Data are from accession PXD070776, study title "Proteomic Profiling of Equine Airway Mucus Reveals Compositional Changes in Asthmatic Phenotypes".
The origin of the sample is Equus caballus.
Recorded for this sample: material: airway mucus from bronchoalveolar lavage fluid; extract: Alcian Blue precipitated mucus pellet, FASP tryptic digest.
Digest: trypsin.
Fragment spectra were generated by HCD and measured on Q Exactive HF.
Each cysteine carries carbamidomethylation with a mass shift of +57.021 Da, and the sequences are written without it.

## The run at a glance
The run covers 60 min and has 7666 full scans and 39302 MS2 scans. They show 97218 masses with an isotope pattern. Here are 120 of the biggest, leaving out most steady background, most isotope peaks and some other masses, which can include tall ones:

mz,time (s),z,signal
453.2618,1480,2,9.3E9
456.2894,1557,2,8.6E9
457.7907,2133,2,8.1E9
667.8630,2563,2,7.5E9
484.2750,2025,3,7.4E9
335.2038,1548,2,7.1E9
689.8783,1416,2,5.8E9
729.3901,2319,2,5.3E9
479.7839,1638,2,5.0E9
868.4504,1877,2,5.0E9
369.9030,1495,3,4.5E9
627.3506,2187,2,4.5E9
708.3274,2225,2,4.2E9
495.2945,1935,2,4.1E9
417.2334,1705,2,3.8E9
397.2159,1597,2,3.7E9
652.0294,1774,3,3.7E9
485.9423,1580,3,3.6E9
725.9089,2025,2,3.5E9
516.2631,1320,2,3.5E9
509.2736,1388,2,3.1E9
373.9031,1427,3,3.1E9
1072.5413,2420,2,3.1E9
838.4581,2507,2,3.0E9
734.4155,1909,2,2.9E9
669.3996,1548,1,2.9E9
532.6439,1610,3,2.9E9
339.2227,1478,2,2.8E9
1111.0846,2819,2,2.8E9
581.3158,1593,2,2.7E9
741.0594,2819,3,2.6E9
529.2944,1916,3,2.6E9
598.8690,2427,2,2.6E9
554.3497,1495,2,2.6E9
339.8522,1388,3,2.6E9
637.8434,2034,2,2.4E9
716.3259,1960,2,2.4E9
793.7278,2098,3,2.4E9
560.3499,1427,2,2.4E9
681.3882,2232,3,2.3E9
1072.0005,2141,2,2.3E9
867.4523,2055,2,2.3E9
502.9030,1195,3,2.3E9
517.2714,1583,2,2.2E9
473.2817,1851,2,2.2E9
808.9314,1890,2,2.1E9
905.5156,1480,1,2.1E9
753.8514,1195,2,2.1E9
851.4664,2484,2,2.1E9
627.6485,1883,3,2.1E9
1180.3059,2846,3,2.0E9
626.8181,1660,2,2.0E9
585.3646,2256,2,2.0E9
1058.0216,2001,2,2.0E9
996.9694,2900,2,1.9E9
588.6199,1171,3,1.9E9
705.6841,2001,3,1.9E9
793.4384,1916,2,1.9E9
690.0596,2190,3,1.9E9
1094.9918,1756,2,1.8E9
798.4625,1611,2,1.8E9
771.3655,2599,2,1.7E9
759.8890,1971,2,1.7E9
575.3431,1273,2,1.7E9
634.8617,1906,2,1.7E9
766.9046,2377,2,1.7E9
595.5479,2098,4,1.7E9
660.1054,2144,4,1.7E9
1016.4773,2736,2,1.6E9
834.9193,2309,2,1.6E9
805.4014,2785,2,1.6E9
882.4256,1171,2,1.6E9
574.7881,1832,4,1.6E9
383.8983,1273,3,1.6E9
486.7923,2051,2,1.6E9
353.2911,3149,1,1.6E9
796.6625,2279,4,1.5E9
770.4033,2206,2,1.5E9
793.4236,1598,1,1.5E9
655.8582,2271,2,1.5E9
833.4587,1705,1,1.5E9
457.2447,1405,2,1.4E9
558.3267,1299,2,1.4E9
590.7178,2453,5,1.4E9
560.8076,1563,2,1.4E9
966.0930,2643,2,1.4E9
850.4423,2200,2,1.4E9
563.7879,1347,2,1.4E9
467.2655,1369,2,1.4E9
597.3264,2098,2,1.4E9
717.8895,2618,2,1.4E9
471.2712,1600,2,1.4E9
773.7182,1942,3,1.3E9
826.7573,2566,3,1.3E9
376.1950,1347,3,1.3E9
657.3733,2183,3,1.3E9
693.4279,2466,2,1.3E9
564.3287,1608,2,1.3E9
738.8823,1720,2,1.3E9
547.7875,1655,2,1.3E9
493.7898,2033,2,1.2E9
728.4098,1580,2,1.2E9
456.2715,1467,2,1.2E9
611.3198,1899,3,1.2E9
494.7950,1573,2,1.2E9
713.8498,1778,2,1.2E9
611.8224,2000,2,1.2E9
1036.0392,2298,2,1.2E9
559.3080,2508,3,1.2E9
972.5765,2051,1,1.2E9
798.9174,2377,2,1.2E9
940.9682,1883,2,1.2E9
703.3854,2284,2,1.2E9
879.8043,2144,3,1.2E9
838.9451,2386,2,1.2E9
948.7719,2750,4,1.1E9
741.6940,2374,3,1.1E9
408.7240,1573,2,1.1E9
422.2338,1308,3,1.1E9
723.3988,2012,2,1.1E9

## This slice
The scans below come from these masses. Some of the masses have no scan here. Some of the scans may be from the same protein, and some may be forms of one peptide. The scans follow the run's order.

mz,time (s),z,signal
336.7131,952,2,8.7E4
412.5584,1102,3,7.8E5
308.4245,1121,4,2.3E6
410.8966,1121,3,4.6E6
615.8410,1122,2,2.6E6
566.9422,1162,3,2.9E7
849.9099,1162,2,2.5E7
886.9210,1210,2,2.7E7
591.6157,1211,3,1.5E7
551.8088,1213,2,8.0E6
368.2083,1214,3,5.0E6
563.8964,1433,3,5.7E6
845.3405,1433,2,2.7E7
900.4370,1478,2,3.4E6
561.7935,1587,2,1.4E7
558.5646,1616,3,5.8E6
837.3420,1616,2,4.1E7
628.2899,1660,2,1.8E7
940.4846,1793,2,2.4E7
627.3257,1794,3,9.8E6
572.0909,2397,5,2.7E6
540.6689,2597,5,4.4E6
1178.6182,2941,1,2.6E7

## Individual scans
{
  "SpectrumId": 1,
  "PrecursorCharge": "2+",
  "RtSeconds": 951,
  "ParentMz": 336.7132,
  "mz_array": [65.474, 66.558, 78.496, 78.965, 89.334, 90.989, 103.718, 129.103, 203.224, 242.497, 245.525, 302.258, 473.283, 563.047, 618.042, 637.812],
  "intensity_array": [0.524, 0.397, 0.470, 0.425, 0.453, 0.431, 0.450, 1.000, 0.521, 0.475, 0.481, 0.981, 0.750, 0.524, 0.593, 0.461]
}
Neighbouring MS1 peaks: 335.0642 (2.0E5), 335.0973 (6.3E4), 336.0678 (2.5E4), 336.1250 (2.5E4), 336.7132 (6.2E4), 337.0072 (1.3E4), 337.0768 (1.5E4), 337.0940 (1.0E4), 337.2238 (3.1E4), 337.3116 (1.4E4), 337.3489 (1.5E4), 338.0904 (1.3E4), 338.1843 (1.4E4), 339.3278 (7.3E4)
Match: KGGGVVR, 0.60 or anything else, 0.40
Protein: UDP-GlcNAc:betaGal beta-1,3-N-acetylglucosaminyltransferase like 1 (B3GNTL1, F7DBX0), if the peptide is right
Fragment ions: none made

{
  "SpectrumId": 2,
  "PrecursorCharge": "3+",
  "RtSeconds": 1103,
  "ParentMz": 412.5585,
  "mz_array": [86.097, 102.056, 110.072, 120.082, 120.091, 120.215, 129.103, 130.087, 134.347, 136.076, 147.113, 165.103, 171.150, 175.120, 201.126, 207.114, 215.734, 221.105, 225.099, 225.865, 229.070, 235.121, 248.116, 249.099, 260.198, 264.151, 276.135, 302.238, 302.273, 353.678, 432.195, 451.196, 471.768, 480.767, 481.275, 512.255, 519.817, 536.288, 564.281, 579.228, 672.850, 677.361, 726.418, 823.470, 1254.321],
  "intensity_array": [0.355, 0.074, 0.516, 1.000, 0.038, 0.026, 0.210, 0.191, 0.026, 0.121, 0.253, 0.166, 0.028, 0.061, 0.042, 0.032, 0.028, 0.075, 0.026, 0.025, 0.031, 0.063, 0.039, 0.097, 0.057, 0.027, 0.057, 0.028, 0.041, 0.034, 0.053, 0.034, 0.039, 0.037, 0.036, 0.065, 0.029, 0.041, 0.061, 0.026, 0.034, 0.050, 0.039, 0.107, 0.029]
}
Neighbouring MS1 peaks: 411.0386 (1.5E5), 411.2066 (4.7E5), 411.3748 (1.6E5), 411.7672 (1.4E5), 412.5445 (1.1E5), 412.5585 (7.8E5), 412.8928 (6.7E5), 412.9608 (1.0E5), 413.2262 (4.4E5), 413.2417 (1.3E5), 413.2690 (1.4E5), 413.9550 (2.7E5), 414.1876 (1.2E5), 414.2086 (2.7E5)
Match: FQHPSHELLK, 0.90
Protein: La ribonucleoprotein 1B (LARP1B, F6UA15)
Fragment ions:
- imm(L/I), 86.10
- imm(E), 102.06
- imm(H), 110.07
- imm(F), 120.08
- y(1)-H2O, 129.10
- y(1)-NH3, 130.09
- y(1), 147.11
- int. SH, 225.10
- int. HP, 235.12
- y(2), 260.20
- b(2), 276.14
- b(7)²⁺, 432.20
- int. PSHE, 451.20
- y(8)-H2O²⁺, 471.77
- y(8)²⁺, 480.77
- y(9)-NH3²⁺, 536.29
- int. PSHEL, 564.28
- int. PSHELL, 677.36
- y(6), 726.42
- y(7), 823.47

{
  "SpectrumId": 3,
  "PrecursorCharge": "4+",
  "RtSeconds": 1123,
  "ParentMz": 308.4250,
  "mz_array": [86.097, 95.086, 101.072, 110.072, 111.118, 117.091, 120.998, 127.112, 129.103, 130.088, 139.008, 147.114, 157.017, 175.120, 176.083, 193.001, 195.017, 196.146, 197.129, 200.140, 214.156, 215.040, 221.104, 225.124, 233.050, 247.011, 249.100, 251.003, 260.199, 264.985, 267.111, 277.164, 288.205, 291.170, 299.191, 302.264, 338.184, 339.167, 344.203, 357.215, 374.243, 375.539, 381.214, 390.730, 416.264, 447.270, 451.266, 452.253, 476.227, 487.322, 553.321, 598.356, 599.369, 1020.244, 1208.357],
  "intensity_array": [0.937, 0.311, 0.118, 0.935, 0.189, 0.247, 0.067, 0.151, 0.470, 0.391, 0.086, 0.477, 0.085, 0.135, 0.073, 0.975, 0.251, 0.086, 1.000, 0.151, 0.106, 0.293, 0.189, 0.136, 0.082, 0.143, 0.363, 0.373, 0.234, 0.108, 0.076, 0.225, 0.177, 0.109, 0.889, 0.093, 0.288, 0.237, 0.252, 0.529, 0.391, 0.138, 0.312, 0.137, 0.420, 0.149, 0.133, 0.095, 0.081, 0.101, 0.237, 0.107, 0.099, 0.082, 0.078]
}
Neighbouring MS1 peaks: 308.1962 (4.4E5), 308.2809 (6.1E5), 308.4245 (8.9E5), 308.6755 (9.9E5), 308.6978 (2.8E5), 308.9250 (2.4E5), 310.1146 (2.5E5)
Match: AEHINIHQLR, 0.98
Protein: Hematopoietic cell-specific Lyn substrate 1 (HCLS1, A0A9L0TC63)
Fragment ions:
- imm(L/I), 86.10
- imm(Q), 101.07
- imm(H), 110.07
- y(1), 175.12
- y(4)²⁺, 277.16
- y(2), 288.21
- y(8)³⁺, 344.20
- y(6)²⁺, 390.73
- y(3), 416.26
- y(7)²⁺, 447.27
- y(4), 553.32

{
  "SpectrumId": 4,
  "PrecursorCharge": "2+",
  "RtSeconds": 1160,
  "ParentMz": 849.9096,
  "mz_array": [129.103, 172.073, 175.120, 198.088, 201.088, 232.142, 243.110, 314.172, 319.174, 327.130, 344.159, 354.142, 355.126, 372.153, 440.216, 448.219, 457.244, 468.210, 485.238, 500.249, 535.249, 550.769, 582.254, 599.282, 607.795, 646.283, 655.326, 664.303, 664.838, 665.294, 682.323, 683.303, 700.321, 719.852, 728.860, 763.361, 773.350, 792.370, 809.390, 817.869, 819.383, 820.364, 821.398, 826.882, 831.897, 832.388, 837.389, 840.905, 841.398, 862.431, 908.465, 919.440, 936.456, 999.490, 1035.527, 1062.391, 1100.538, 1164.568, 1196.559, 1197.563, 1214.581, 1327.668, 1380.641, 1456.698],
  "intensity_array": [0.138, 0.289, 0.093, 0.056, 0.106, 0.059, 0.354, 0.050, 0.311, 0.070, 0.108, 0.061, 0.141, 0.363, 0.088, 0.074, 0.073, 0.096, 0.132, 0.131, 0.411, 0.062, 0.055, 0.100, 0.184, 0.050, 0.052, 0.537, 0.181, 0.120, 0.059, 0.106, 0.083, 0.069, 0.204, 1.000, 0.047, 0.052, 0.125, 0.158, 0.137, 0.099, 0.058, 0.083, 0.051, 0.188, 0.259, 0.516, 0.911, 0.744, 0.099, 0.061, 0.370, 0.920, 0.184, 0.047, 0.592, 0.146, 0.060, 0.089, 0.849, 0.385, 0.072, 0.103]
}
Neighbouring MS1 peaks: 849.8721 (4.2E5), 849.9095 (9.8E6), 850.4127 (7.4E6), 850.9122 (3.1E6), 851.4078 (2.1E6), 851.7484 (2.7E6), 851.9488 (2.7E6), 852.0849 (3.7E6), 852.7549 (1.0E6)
Match: GNAELNTHVVESESGR, 0.99
Protein: Vitelline membrane outer layer protein 1 homolog (VMO1, A0A9L0SQR9)
Fragment ions:
- b(2), 172.07
- y(1), 175.12
- int. AE, 201.09
- y(2), 232.14
- b(3), 243.11
- int. AEL, 314.17
- y(3), 319.17
- a(4), 344.16
- b(4)-H2O, 354.14
- b(4)-NH3, 355.13
- b(4), 372.15
- y(4), 448.22
- a(5), 457.24
- b(5)-NH3, 468.21
- b(5), 485.24
- y(9)²⁺, 500.25
- y(5), 535.25
- y(10)²⁺, 550.77
- b(6)-NH3, 582.25
- b(6), 599.28
- y(11)²⁺, 607.80
- y(6)-H2O, 646.28
- y(12)-H2O²⁺, 655.33
- b(7)-H2O, 682.32
- b(7)-NH3, 683.30
- y(13)-H2O²⁺, 719.85
- y(13)²⁺, 728.86
- y(7), 763.36
- a(8), 809.39
- b(8)-H2O, 819.38
- b(8)-NH3, 820.36
- y(15)²⁺, 821.40
- b(8), 837.39
- p-H2O²⁺, 840.91
- p-NH3²⁺, 841.40
- y(8), 862.43
- a(9), 908.47
- b(9), 936.46
- y(9), 999.49
- b(10), 1035.53
- y(10), 1100.54
- b(11), 1164.57
- y(11)-NH3, 1197.56
- y(11), 1214.58
- y(12), 1327.67
- b(13), 1380.64
- y(13), 1456.70

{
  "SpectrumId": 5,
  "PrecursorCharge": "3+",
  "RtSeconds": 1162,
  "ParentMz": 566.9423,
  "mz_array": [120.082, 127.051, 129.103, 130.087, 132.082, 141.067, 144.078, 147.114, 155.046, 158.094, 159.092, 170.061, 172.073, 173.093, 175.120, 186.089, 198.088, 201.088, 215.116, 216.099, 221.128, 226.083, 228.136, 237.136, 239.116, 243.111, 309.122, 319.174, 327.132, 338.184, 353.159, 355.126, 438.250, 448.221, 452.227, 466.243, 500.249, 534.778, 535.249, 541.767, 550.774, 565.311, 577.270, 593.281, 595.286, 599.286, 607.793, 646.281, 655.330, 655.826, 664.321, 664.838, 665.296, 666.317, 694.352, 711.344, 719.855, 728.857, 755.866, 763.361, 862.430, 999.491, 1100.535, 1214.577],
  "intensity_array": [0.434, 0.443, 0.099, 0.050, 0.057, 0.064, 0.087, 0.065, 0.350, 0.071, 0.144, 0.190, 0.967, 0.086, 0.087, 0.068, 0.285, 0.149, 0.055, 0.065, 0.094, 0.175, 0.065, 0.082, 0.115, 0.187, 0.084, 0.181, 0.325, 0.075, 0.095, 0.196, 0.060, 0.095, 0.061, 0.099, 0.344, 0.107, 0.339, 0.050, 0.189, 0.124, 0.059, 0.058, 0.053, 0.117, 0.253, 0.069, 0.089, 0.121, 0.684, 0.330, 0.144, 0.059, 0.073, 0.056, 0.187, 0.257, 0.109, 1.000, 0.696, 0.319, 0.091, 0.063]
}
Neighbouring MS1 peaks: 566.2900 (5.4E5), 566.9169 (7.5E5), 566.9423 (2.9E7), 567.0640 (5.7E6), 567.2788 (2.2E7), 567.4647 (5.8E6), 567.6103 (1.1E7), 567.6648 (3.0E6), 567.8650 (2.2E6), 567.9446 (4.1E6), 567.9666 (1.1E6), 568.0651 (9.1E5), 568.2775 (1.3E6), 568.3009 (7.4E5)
The same neutral mass as scan 4, at another charge and at about the same time. The peaks in common include that scan's y(8), y(9), y(9)²⁺, y(10), y(10)²⁺, y(11), y(11)²⁺ and y(13)²⁺.
Match: GNAELNTHVVESESGR, 0.99
Protein: Vitelline membrane outer layer protein 1 homolog (VMO1, A0A9L0SQR9)
Fragment ions:
- a(2), 144.08
- b(2)-NH3, 155.05
- y(1)-NH3, 158.09
- b(2), 172.07
- int. AE-CO, 173.09
- y(1), 175.12
- int. NA, 186.09
- int. AE, 201.09
- a(3), 215.12
- y(4)-NH3²⁺, 216.10
- b(3)-NH3, 226.08
- int. LN, 228.14
- int. HV, 237.14
- int. TH, 239.12
- b(3), 243.11
- y(3), 319.17
- int. THV, 338.18
- int. NTH, 353.16
- b(4)-NH3, 355.13
- y(4), 448.22
- int. NTHV, 452.23
- int. LNTH, 466.24
- y(9)²⁺, 500.25
- y(5), 535.25
- y(10)-H2O²⁺, 541.77
- y(10)²⁺, 550.77
- b(6), 599.29
- y(11)²⁺, 607.79
- y(6)-H2O, 646.28
- y(12)-H2O²⁺, 655.33
- y(12)-NH3²⁺, 655.83
- y(13)-H2O²⁺, 719.86
- y(13)²⁺, 728.86
- y(14)-NH3²⁺, 755.87
- y(7), 763.36
- y(8), 862.43
- y(9), 999.49
- y(10), 1100.54
- y(11), 1214.58

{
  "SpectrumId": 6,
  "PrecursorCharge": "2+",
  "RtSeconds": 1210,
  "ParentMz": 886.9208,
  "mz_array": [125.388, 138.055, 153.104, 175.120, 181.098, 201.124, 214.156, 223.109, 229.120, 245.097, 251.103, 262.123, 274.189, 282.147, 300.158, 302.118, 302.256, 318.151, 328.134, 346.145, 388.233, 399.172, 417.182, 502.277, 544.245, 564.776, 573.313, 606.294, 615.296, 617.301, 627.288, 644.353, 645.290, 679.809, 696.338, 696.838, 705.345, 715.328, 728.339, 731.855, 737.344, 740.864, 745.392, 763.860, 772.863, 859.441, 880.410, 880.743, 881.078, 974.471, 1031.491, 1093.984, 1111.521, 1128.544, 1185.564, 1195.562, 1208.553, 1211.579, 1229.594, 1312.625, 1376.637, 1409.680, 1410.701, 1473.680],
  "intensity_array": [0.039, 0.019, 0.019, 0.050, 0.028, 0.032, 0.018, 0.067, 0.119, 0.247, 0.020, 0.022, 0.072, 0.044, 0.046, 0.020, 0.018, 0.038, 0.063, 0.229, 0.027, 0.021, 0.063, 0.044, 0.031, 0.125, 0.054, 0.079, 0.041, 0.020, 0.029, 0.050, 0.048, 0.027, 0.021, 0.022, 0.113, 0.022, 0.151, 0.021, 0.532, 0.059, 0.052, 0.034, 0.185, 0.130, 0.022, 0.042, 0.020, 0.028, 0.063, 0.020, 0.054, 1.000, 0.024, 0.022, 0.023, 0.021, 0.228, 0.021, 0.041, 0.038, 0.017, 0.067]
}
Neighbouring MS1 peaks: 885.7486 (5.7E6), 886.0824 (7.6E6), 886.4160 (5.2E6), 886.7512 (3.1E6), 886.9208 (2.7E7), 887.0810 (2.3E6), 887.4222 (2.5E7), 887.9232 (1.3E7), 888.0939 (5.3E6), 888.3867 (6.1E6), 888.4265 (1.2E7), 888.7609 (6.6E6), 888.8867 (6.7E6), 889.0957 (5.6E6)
Match: VEAPM[Oxidation]TPGDNTAANNVR, 0.99
Protein: Vitelline membrane outer layer protein 1 homolog (VMO1, A0A9L0SQR9)
Fragment ions:
- y(1), 175.12
- a(2), 201.12
- b(2), 229.12
- int. PM[Oxidation], 245.10
- y(2), 274.19
- b(3)-H2O, 282.15
- b(3), 300.16
- int. PM[Oxidation]T-H2O, 328.13
- int. PM[Oxidation]T, 346.15
- y(3), 388.23
- int. APM[Oxidation]T, 417.18
- y(4), 502.28
- b(5), 544.25
- y(11)²⁺, 564.78
- y(5), 573.31
- y(12)-H2O²⁺, 606.29
- y(12)²⁺, 615.30
- a(6), 617.30
- b(6)-H2O, 627.29
- y(6), 644.35
- b(6), 645.29
- y(13)-H2O²⁺, 679.81
- y(14)-CH4SO²⁺, 705.35
- y(14)-H2O²⁺, 728.34
- y(14)²⁺, 737.34
- y(15)-CH4SO²⁺, 740.86
- y(7), 745.39
- y(15)-H2O²⁺, 763.86
- y(15)²⁺, 772.86
- y(8), 859.44
- y(9), 974.47
- y(10), 1031.49
- y(11)-NH3, 1111.52
- y(11), 1128.54
- y(12)-H2O, 1211.58
- y(12), 1229.59
- y(13)-CH4SO, 1312.63
- y(13), 1376.64
- y(14)-CH4SO, 1409.68
- y(14), 1473.68

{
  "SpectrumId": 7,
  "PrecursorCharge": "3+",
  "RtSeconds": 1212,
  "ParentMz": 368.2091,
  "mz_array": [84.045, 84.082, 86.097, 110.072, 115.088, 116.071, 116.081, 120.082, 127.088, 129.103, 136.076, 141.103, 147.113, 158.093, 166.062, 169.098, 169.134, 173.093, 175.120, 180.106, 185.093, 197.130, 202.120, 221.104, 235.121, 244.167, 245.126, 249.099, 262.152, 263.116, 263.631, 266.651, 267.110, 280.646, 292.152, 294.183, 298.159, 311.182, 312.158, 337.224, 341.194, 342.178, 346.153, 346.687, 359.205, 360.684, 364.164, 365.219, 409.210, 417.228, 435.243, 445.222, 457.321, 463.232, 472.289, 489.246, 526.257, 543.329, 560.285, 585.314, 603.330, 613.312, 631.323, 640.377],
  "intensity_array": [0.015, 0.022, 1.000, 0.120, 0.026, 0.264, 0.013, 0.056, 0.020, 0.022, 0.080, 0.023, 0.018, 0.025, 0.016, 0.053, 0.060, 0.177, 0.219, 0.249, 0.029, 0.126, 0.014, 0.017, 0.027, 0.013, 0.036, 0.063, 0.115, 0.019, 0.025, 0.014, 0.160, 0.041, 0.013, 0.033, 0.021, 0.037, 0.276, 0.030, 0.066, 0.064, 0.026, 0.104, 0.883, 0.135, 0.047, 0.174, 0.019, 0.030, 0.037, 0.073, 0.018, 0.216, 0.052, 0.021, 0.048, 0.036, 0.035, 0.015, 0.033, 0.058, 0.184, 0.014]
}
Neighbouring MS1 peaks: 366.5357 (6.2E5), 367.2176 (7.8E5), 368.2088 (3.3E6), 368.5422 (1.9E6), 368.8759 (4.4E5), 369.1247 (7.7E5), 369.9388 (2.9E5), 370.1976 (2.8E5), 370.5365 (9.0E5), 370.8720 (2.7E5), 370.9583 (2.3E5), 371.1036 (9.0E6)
Match: EHPVPALPSR, 0.90
Protein: Hematopoietic cell-specific Lyn substrate 1 (HCLS1, A0A9L0TC63)
Fragment ions:
- imm(E-H2O), 84.05
- imm(L/I), 86.10
- imm(H), 110.07
- int. PA-CO, 141.10
- y(1)-NH3, 158.09
- int. PA, 169.10
- int. PV-CO, 169.13
- y(1), 175.12
- y(3)²⁺, 180.11
- int. PS, 185.09
- int. PV, 197.13
- int. HP, 235.12
- y(2)-NH3, 245.13
- b(2)-H2O, 249.10
- y(2), 262.15
- b(2), 267.11
- b(5)²⁺, 280.65
- int. PVP, 294.18
- y(3)-H2O, 341.19
- y(3)-NH3, 342.18
- b(3)-H2O, 346.15
- y(3), 359.21
- b(3), 364.16
- int. PVPA, 365.22
- b(4)-H2O, 445.22
- b(4), 463.23
- y(4), 472.29
- y(5), 543.33
- b(5), 560.29
- a(6), 603.33
- b(6)-H2O, 613.31
- b(6), 631.32
- y(6), 640.38

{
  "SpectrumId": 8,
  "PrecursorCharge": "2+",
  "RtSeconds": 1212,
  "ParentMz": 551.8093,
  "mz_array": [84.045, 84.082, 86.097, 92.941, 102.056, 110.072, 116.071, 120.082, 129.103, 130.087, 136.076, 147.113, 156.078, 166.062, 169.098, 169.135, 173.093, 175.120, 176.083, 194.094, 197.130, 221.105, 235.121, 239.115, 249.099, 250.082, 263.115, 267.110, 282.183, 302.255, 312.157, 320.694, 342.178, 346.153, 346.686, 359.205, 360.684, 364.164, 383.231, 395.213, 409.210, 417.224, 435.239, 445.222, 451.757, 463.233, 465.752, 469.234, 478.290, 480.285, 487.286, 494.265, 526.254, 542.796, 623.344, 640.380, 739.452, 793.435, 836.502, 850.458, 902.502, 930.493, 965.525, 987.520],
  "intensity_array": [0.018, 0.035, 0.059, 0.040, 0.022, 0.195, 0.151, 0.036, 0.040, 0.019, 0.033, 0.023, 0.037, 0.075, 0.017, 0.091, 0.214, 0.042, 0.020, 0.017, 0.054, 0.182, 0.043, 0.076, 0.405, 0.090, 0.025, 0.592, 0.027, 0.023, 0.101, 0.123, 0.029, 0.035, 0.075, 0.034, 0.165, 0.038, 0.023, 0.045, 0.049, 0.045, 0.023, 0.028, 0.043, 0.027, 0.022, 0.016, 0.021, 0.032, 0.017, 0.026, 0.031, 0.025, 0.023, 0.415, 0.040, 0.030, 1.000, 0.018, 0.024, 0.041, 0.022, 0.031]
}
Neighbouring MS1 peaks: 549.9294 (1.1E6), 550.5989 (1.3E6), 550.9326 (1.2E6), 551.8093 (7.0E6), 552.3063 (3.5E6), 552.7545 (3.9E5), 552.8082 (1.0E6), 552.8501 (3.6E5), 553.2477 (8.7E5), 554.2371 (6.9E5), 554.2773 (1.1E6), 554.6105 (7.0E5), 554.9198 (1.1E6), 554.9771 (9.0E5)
Same neutral mass as scan 7, in a different charge state and at about the same time. Shared peaks include that scan's b(2), b(3), b(4), y(1), y(3) and y(6).
Match: EHPVPALPSR, 0.99
Protein: Hematopoietic cell-specific Lyn substrate 1 (HCLS1, A0A9L0TC63)
Fragment ions:
- imm(E-H2O), 84.05
- imm(L/I), 86.10
- a(1), 102.06
- imm(H), 110.07
- int. PA, 169.10
- int. PV-CO, 169.14
- y(1), 175.12
- int. PV, 197.13
- int. HP, 235.12
- a(2), 239.12
- b(2)-H2O, 249.10
- b(2), 267.11
- int. PAL, 282.18
- y(6)²⁺, 320.69
- y(3)-NH3, 342.18
- b(3)-H2O, 346.15
- y(3), 359.21
- b(3), 364.16
- a(4), 435.24
- b(4)-H2O, 445.22
- b(4), 463.23
- y(9)²⁺, 487.29
- p-H2O²⁺, 542.80
- y(6), 640.38
- y(7), 739.45
- y(8), 836.50

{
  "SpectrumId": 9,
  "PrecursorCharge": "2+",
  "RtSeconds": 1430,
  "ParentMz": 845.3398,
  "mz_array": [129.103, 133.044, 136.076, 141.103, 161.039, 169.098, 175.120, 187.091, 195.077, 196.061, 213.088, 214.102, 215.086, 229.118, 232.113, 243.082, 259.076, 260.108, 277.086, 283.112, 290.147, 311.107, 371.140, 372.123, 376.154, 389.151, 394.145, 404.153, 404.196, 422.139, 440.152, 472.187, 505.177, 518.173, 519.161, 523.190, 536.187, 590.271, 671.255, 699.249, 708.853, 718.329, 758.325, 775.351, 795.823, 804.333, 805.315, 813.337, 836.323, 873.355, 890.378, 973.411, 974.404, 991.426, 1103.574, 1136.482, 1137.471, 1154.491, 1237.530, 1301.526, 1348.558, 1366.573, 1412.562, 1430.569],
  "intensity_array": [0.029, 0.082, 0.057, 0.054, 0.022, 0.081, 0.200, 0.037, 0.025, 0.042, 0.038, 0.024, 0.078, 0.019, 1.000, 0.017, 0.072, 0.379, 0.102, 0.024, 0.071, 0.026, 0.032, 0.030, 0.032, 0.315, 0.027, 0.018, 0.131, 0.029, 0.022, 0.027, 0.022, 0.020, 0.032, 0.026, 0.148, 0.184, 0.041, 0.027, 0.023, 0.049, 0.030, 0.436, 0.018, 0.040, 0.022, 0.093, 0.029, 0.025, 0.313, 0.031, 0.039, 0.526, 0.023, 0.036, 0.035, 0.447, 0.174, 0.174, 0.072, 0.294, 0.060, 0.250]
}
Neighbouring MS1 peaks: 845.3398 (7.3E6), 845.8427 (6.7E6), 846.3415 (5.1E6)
Match: CVEM[Oxidation]YTDGQWNDR, 0.99
Protein: Pulmonary surfactant-associated protein A (SFTPA1, Q95L88)
Fragment ions:
- a(1), 133.04
- imm(Y), 136.08
- y(1), 175.12
- int. VE, 229.12
- a(2), 232.11
- int. EM[Oxidation]-H2O, 259.08
- b(2), 260.11
- int. EM[Oxidation], 277.09
- int. M[Oxidation]Y-CO, 283.11
- y(2), 290.15
- int. M[Oxidation]Y, 311.11
- b(3)-H2O, 371.14
- int. VEM[Oxidation], 376.15
- b(3), 389.15
- int. EM[Oxidation]Y-H2O, 422.14
- int. EM[Oxidation]Y, 440.15
- b(4)-CH4SO, 472.19
- b(4)-H2O, 518.17
- b(4), 536.19
- y(4), 590.27
- a(5), 671.26
- b(5), 699.25
- y(5), 718.33
- y(6)-NH3, 758.33
- y(6), 775.35
- p-CH4SO²⁺, 813.34
- y(7)-NH3, 873.36
- y(7), 890.38
- y(8)-H2O, 973.41
- y(8)-NH3, 974.40
- y(8), 991.43
- y(9)-H2O, 1136.48
- y(9)-NH3, 1137.47
- y(9), 1154.49
- y(10)-CH4SO, 1237.53
- y(10), 1301.53
- y(11)-CH4SO, 1366.57
- y(11)-H2O, 1412.56
- y(11), 1430.57

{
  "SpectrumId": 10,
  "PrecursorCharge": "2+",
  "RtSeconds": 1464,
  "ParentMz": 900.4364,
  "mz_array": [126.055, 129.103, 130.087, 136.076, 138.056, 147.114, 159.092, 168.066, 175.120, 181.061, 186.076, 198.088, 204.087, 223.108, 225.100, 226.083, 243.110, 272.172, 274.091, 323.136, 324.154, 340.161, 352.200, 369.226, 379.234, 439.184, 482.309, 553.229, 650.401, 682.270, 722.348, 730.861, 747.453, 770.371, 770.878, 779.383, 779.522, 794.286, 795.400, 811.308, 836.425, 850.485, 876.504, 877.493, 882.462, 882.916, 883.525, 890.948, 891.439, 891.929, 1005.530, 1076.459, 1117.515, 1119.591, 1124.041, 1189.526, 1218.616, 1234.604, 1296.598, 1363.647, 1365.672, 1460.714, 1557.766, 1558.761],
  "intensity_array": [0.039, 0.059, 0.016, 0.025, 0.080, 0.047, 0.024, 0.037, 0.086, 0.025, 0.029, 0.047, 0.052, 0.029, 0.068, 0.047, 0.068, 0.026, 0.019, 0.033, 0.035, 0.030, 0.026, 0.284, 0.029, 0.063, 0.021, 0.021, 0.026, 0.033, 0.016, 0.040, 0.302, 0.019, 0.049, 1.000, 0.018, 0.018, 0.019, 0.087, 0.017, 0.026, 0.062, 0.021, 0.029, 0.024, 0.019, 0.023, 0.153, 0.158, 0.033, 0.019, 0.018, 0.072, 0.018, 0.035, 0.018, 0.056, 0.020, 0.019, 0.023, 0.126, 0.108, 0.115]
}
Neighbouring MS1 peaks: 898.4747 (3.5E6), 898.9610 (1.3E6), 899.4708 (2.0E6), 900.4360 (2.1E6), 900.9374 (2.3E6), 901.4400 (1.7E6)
Match: QNPPEDNEEPPALPPR, 0.99
Protein: Hematopoietic cell-specific Lyn substrate 1 (HCLS1, A0A9L0TC63)
Fragment ions:
- y(1), 175.12
- b(2)-H2O, 225.10
- b(2)-NH3, 226.08
- b(2), 243.11
- y(2), 272.17
- b(3)-NH3, 323.14
- int. PPE, 324.15
- b(3), 340.16
- y(3)-NH3, 352.20
- y(3), 369.23
- int. PPAL, 379.23
- int. PPED, 439.18
- y(4), 482.31
- int. PPEDN, 553.23
- y(6), 650.40
- int. PPEDNE, 682.27
- y(13)-NH3²⁺, 722.35
- y(13)²⁺, 730.86
- y(7), 747.45
- y(14)-H2O²⁺, 770.37
- y(14)-NH3²⁺, 770.88
- y(14)²⁺, 779.38
- y(8), 876.50
- p-H2O²⁺, 891.44
- p-NH3²⁺, 891.93
- y(9), 1005.53
- y(10), 1119.59
- y(11), 1234.60
- y(12), 1363.65
- y(13), 1460.71
- y(14), 1557.77
- y(14) M+1, 1558.76

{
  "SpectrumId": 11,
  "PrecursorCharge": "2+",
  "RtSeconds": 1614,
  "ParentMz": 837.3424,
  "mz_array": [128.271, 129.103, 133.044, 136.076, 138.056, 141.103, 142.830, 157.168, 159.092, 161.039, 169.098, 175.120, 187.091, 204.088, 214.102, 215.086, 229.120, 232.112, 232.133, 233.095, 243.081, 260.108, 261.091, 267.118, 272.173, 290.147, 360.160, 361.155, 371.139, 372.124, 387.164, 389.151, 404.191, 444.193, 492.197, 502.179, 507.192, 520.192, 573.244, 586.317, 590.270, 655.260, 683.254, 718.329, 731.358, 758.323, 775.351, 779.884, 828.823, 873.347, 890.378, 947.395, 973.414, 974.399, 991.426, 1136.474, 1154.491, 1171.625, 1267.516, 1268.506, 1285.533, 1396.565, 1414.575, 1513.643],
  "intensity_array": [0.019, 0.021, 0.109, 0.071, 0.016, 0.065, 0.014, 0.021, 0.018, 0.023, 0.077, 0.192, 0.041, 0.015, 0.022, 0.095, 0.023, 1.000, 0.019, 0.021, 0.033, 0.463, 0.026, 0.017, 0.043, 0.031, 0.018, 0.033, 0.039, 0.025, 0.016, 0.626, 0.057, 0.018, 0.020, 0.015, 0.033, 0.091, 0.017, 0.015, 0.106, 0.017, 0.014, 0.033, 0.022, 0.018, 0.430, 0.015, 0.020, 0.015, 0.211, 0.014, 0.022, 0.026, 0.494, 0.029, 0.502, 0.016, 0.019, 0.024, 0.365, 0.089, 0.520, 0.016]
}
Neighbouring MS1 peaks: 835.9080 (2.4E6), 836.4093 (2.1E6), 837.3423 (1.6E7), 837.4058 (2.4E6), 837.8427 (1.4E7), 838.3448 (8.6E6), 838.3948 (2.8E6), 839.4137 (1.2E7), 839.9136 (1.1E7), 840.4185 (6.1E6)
Relative to scan 9, this peptide measures about 15.99 Da lighter. The peaks in common include that scan's y(1), y(2), y(4), y(5), y(6), y(7), y(8) and y(9). Moved by the same mass: scan 9's b(4) to 520.19, b(5) to 683.25, y(10) to 1285.53, y(11) to 1414.58.
Match: CVEMYTDGQWNDR, 0.99
Protein: Pulmonary surfactant-associated protein A (SFTPA1, Q95L88)
Fragment ions:
- a(1), 133.04
- imm(Y), 136.08
- imm(W), 159.09
- y(1), 175.12
- int. VE, 229.12
- a(2), 232.11
- int. EM-CO, 233.10
- int. EM-H2O, 243.08
- b(2), 260.11
- int. EM, 261.09
- y(2), 290.15
- int. VEM, 360.16
- a(3), 361.16
- b(3)-H2O, 371.14
- y(3)-NH3, 387.16
- b(3), 389.15
- y(3), 404.19
- a(4), 492.20
- b(4)-H2O, 502.18
- b(4), 520.19
- y(4)-NH3, 573.24
- y(4), 590.27
- a(5), 655.26
- b(5), 683.25
- y(5), 718.33
- y(6)-NH3, 758.32
- y(6), 775.35
- p-NH3²⁺, 828.82
- y(7)-NH3, 873.35
- y(7), 890.38
- y(8)-H2O, 973.41
- y(8)-NH3, 974.40
- y(8), 991.43
- y(9)-H2O, 1136.47
- y(9), 1154.49
- y(10)-H2O, 1267.52
- y(10)-NH3, 1268.51
- y(10), 1285.53
- y(11)-H2O, 1396.57
- y(11), 1414.58
- y(12), 1513.64

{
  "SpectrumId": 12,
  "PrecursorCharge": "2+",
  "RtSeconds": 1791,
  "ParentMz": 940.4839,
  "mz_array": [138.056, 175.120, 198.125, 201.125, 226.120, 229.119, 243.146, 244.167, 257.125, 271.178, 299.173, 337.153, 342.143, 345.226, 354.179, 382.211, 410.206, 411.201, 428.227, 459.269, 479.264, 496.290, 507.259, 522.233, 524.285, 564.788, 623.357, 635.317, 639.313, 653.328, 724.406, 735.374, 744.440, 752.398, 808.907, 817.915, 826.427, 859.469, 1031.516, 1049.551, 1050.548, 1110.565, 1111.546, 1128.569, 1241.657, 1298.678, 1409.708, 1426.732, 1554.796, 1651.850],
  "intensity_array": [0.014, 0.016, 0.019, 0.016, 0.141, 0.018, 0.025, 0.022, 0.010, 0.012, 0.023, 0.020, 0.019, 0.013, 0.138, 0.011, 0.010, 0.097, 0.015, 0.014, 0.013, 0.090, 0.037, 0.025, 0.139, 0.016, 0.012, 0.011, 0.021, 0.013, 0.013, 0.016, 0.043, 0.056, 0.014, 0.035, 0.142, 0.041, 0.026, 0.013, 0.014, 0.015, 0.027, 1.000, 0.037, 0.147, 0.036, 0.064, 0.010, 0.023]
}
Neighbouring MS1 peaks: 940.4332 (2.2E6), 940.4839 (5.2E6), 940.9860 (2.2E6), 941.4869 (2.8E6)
Match: VEPQQGIPGDDTALNGIR, 0.99
Protein: Vitelline membrane outer layer protein 1 homolog (VMO1, A0A9L0SQR9)
Fragment ions:
- y(1), 175.12
- int. PQ-CO, 198.13
- a(2), 201.13
- int. PQ, 226.12
- b(2), 229.12
- int. QQ, 257.13
- y(2)-NH3, 271.18
- int. QGI, 299.17
- y(3), 345.23
- int. PQQ, 354.18
- int. PQQG, 411.20
- y(4), 459.27
- y(10)-H2O²⁺, 507.26
- int. PQQGI, 524.29
- y(11)²⁺, 564.79
- b(6), 639.31
- a(7), 724.41
- b(7)-NH3, 735.37
- y(7), 744.44
- b(7), 752.40
- y(16)-NH3²⁺, 817.92
- y(16)²⁺, 826.43
- y(8), 859.47
- y(10), 1031.52
- y(11)-H2O, 1110.57
- y(11)-NH3, 1111.55
- y(11), 1128.57
- y(12), 1241.66
- y(13), 1298.68
- y(14)-NH3, 1409.71
- y(14), 1426.73
- y(15), 1554.80
- y(16), 1651.85

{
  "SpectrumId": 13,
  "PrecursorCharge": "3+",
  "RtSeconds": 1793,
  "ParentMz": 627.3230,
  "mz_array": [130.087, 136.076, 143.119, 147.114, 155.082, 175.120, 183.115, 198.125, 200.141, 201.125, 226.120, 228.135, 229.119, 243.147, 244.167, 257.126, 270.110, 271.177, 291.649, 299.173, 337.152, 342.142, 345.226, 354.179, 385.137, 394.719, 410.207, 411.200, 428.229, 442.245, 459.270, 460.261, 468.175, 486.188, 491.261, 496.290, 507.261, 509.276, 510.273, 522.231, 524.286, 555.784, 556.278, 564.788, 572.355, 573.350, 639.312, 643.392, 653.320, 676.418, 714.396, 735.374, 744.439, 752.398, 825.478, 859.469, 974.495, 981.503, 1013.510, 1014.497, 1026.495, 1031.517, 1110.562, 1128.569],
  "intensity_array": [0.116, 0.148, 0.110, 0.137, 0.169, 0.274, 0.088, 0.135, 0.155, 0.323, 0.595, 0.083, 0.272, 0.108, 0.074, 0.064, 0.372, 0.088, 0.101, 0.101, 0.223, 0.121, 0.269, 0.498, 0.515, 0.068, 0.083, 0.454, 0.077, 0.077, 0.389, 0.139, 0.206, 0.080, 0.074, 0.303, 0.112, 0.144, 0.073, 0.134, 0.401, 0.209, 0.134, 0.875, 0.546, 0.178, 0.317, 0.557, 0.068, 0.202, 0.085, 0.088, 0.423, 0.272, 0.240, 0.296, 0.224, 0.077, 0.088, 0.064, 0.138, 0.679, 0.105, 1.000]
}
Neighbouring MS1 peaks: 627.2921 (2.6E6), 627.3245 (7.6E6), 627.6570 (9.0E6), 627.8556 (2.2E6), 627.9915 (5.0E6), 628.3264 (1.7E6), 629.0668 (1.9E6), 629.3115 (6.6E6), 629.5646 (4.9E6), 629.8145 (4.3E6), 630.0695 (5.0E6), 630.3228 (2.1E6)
Same neutral mass as scan 12, in a different charge state and at about the same time. Shared peaks include that scan's y(1), y(3), y(4), y(7), y(8), y(10), y(11) and y(11)²⁺.
Match: VEPQQGIPGDDTALNGIR, 0.99
Protein: Vitelline membrane outer layer protein 1 homolog (VMO1, A0A9L0SQR9)
Fragment ions:
- int. PG, 155.08
- y(1), 175.12
- int. PQ-CO, 198.13
- int. LN-CO, 200.14
- a(2), 201.13
- int. PQ, 226.12
- int. LN, 228.14
- b(2), 229.12
- int. QQ, 257.13
- int. PGD, 270.11
- y(2)-NH3, 271.18
- int. QGI, 299.17
- y(3), 345.23
- int. PQQ, 354.18
- int. PGDD, 385.14
- int. PQQG, 411.20
- y(4)-NH3, 442.25
- y(4), 459.27
- int. PGDDT, 486.19
- y(10)-H2O²⁺, 507.26
- int. PQQGI, 524.29
- y(11)-H2O²⁺, 555.78
- y(11)-NH3²⁺, 556.28
- y(11)²⁺, 564.79
- y(5), 572.36
- b(6), 639.31
- y(6), 643.39
- b(7)-NH3, 735.37
- y(7), 744.44
- b(7), 752.40
- y(8), 859.47
- y(9), 974.50
- y(10)-H2O, 1013.51
- y(10)-NH3, 1014.50
- y(10), 1031.52
- y(11)-H2O, 1110.56
- y(11), 1128.57

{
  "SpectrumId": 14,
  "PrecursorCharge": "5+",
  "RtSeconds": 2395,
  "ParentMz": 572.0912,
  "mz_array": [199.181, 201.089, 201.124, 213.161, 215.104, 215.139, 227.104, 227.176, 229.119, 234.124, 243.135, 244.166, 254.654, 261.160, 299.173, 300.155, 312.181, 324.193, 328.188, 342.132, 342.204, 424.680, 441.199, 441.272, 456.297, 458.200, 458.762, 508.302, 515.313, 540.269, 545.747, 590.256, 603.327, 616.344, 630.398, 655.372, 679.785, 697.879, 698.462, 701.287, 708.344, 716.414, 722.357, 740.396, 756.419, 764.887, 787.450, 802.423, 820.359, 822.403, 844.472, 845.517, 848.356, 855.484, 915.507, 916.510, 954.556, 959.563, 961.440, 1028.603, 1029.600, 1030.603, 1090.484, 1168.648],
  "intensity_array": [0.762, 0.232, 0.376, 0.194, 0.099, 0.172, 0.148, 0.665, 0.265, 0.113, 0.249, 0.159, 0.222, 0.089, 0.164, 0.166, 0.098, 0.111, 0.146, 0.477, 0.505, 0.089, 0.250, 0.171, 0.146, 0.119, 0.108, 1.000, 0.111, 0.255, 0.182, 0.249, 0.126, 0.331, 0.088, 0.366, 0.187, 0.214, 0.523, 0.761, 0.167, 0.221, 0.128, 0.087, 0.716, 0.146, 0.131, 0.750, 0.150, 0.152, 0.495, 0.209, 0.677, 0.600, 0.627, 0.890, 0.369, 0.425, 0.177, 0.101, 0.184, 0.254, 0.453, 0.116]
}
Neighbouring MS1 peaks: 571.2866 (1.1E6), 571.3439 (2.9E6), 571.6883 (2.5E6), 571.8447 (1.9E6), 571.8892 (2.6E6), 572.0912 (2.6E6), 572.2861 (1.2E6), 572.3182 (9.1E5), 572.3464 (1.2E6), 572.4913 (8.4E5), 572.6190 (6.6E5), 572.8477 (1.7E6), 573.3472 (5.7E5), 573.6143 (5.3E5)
Match: REGDDQFLEVAEAPEDVVVTFPVHR picked at isotope +2, 0.99
Protein: Alpha-1-B glycoprotein (A1BG, F6VJR6)
Fragment ions:
- y(4)²⁺, 254.65
- int. EVA, 300.16
- y(2), 312.18
- int. LEV-H2O, 324.19
- y(5)²⁺, 328.19
- int. PED, 342.13
- int. LEV, 342.20
- b(7)²⁺, 424.68
- int. PEDV, 441.20
- b(4), 458.20
- y(4), 508.30
- int. PEDVV, 540.27
- b(9)²⁺, 545.75
- y(5), 655.37
- y(12)²⁺, 697.88
- b(6), 701.29
- y(6), 756.42
- a(7), 820.36
- b(7), 848.36
- y(7), 855.48
- y(8), 954.56
- b(8), 961.44
- b(9), 1090.48
- y(10), 1168.65

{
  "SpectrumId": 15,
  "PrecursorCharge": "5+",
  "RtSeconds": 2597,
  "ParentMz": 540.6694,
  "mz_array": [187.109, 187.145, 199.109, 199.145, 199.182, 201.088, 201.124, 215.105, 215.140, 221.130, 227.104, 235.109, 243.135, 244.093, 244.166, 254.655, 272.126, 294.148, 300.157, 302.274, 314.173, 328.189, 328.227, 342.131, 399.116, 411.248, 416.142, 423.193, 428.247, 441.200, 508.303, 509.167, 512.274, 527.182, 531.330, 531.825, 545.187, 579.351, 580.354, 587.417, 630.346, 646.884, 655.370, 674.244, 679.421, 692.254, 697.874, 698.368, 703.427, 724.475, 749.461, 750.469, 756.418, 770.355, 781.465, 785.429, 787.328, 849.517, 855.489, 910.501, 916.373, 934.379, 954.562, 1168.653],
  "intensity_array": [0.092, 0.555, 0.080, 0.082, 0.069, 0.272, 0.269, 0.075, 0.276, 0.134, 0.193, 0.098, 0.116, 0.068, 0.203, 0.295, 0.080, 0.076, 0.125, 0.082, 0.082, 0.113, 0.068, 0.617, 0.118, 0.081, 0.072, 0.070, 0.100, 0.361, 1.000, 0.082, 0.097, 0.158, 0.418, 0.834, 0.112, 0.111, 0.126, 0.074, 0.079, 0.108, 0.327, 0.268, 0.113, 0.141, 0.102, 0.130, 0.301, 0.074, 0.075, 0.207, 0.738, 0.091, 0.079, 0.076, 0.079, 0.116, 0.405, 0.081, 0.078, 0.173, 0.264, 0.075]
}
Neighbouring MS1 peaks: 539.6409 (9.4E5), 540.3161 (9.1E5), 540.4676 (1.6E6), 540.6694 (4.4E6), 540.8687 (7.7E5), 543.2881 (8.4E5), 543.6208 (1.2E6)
Match: EGDDQFLEVAEAPEDVVVTFPVHR picked at isotope +1, 0.90
Protein: Alpha-1-B glycoprotein (A1BG, F6VJR6)
Fragment ions:
- y(4)²⁺, 254.66
- int. AEA, 272.13
- int. EVA, 300.16
- int. DVV, 314.17
- y(5)²⁺, 328.19
- int. PED, 342.13
- b(4)-H2O, 399.12
- y(3), 411.25
- int. GDDQ, 416.14
- y(7)²⁺, 428.25
- int. PEDV, 441.20
- y(4), 508.30
- b(5)-H2O, 527.18
- b(5), 545.19
- y(5), 655.37
- b(6)-H2O, 674.24
- b(6), 692.25
- y(12)²⁺, 697.87
- y(6), 756.42
- b(7)-H2O, 787.33
- y(7), 855.49
- b(8)-H2O, 916.37
- b(8), 934.38
- y(8), 954.56
- y(10), 1168.65

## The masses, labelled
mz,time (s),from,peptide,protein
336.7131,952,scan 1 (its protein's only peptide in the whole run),KGGGVVR (uncertain),"B3GNTL1, if the peptide is right (rests on one peptide)"
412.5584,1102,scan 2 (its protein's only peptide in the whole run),FQHPSHELLK,LARP1B (rests on one peptide)
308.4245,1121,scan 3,AEHINIHQLR,HCLS1
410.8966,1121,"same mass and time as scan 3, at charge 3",AEHINIHQLR,HCLS1
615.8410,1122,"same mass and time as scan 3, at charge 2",AEHINIHQLR,HCLS1
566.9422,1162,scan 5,GNAELNTHVVESESGR,VMO1
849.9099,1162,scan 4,GNAELNTHVVESESGR,VMO1
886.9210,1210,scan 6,VEAPM[Oxidation]TPGDNTAANNVR,VMO1
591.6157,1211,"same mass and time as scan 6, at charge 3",VEAPM[Oxidation]TPGDNTAANNVR,VMO1
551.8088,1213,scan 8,EHPVPALPSR,HCLS1
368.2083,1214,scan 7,EHPVPALPSR,HCLS1
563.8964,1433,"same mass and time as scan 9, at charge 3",CVEM[Oxidation]YTDGQWNDR,SFTPA1
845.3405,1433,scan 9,CVEM[Oxidation]YTDGQWNDR,SFTPA1
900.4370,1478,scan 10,QNPPEDNEEPPALPPR,HCLS1
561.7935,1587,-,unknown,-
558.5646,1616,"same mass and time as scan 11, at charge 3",CVEMYTDGQWNDR,SFTPA1
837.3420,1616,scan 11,CVEMYTDGQWNDR,SFTPA1
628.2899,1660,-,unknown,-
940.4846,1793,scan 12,VEPQQGIPGDDTALNGIR,VMO1
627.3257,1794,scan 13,VEPQQGIPGDDTALNGIR,VMO1
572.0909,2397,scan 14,REGDDQFLEVAEAPEDVVVTFPVHR picked at isotope +2,A1BG
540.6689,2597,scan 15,EGDDQFLEVAEAPEDVVVTFPVHR picked at isotope +1,A1BG
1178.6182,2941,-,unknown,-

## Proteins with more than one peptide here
- Scans 3, 7, 8 and 10: 3 peptides of Hematopoietic cell-specific Lyn substrate 1 (HCLS1, A0A9L0TC63). These scans cover residues 49-58 and 322-347 of its 465 residues.
- Scans 4, 5, 6, 12 and 13: 3 peptides of Vitelline membrane outer layer protein 1 homolog (VMO1, A0A9L0SQR9). These scans cover residues 64-81, 87-102 and 125-141 of its 209 residues.
- Scans 14 and 15: 2 peptides of Alpha-1-B glycoprotein (A1BG, F6VJR6). These scans cover residues 155-179 of its 506 residues.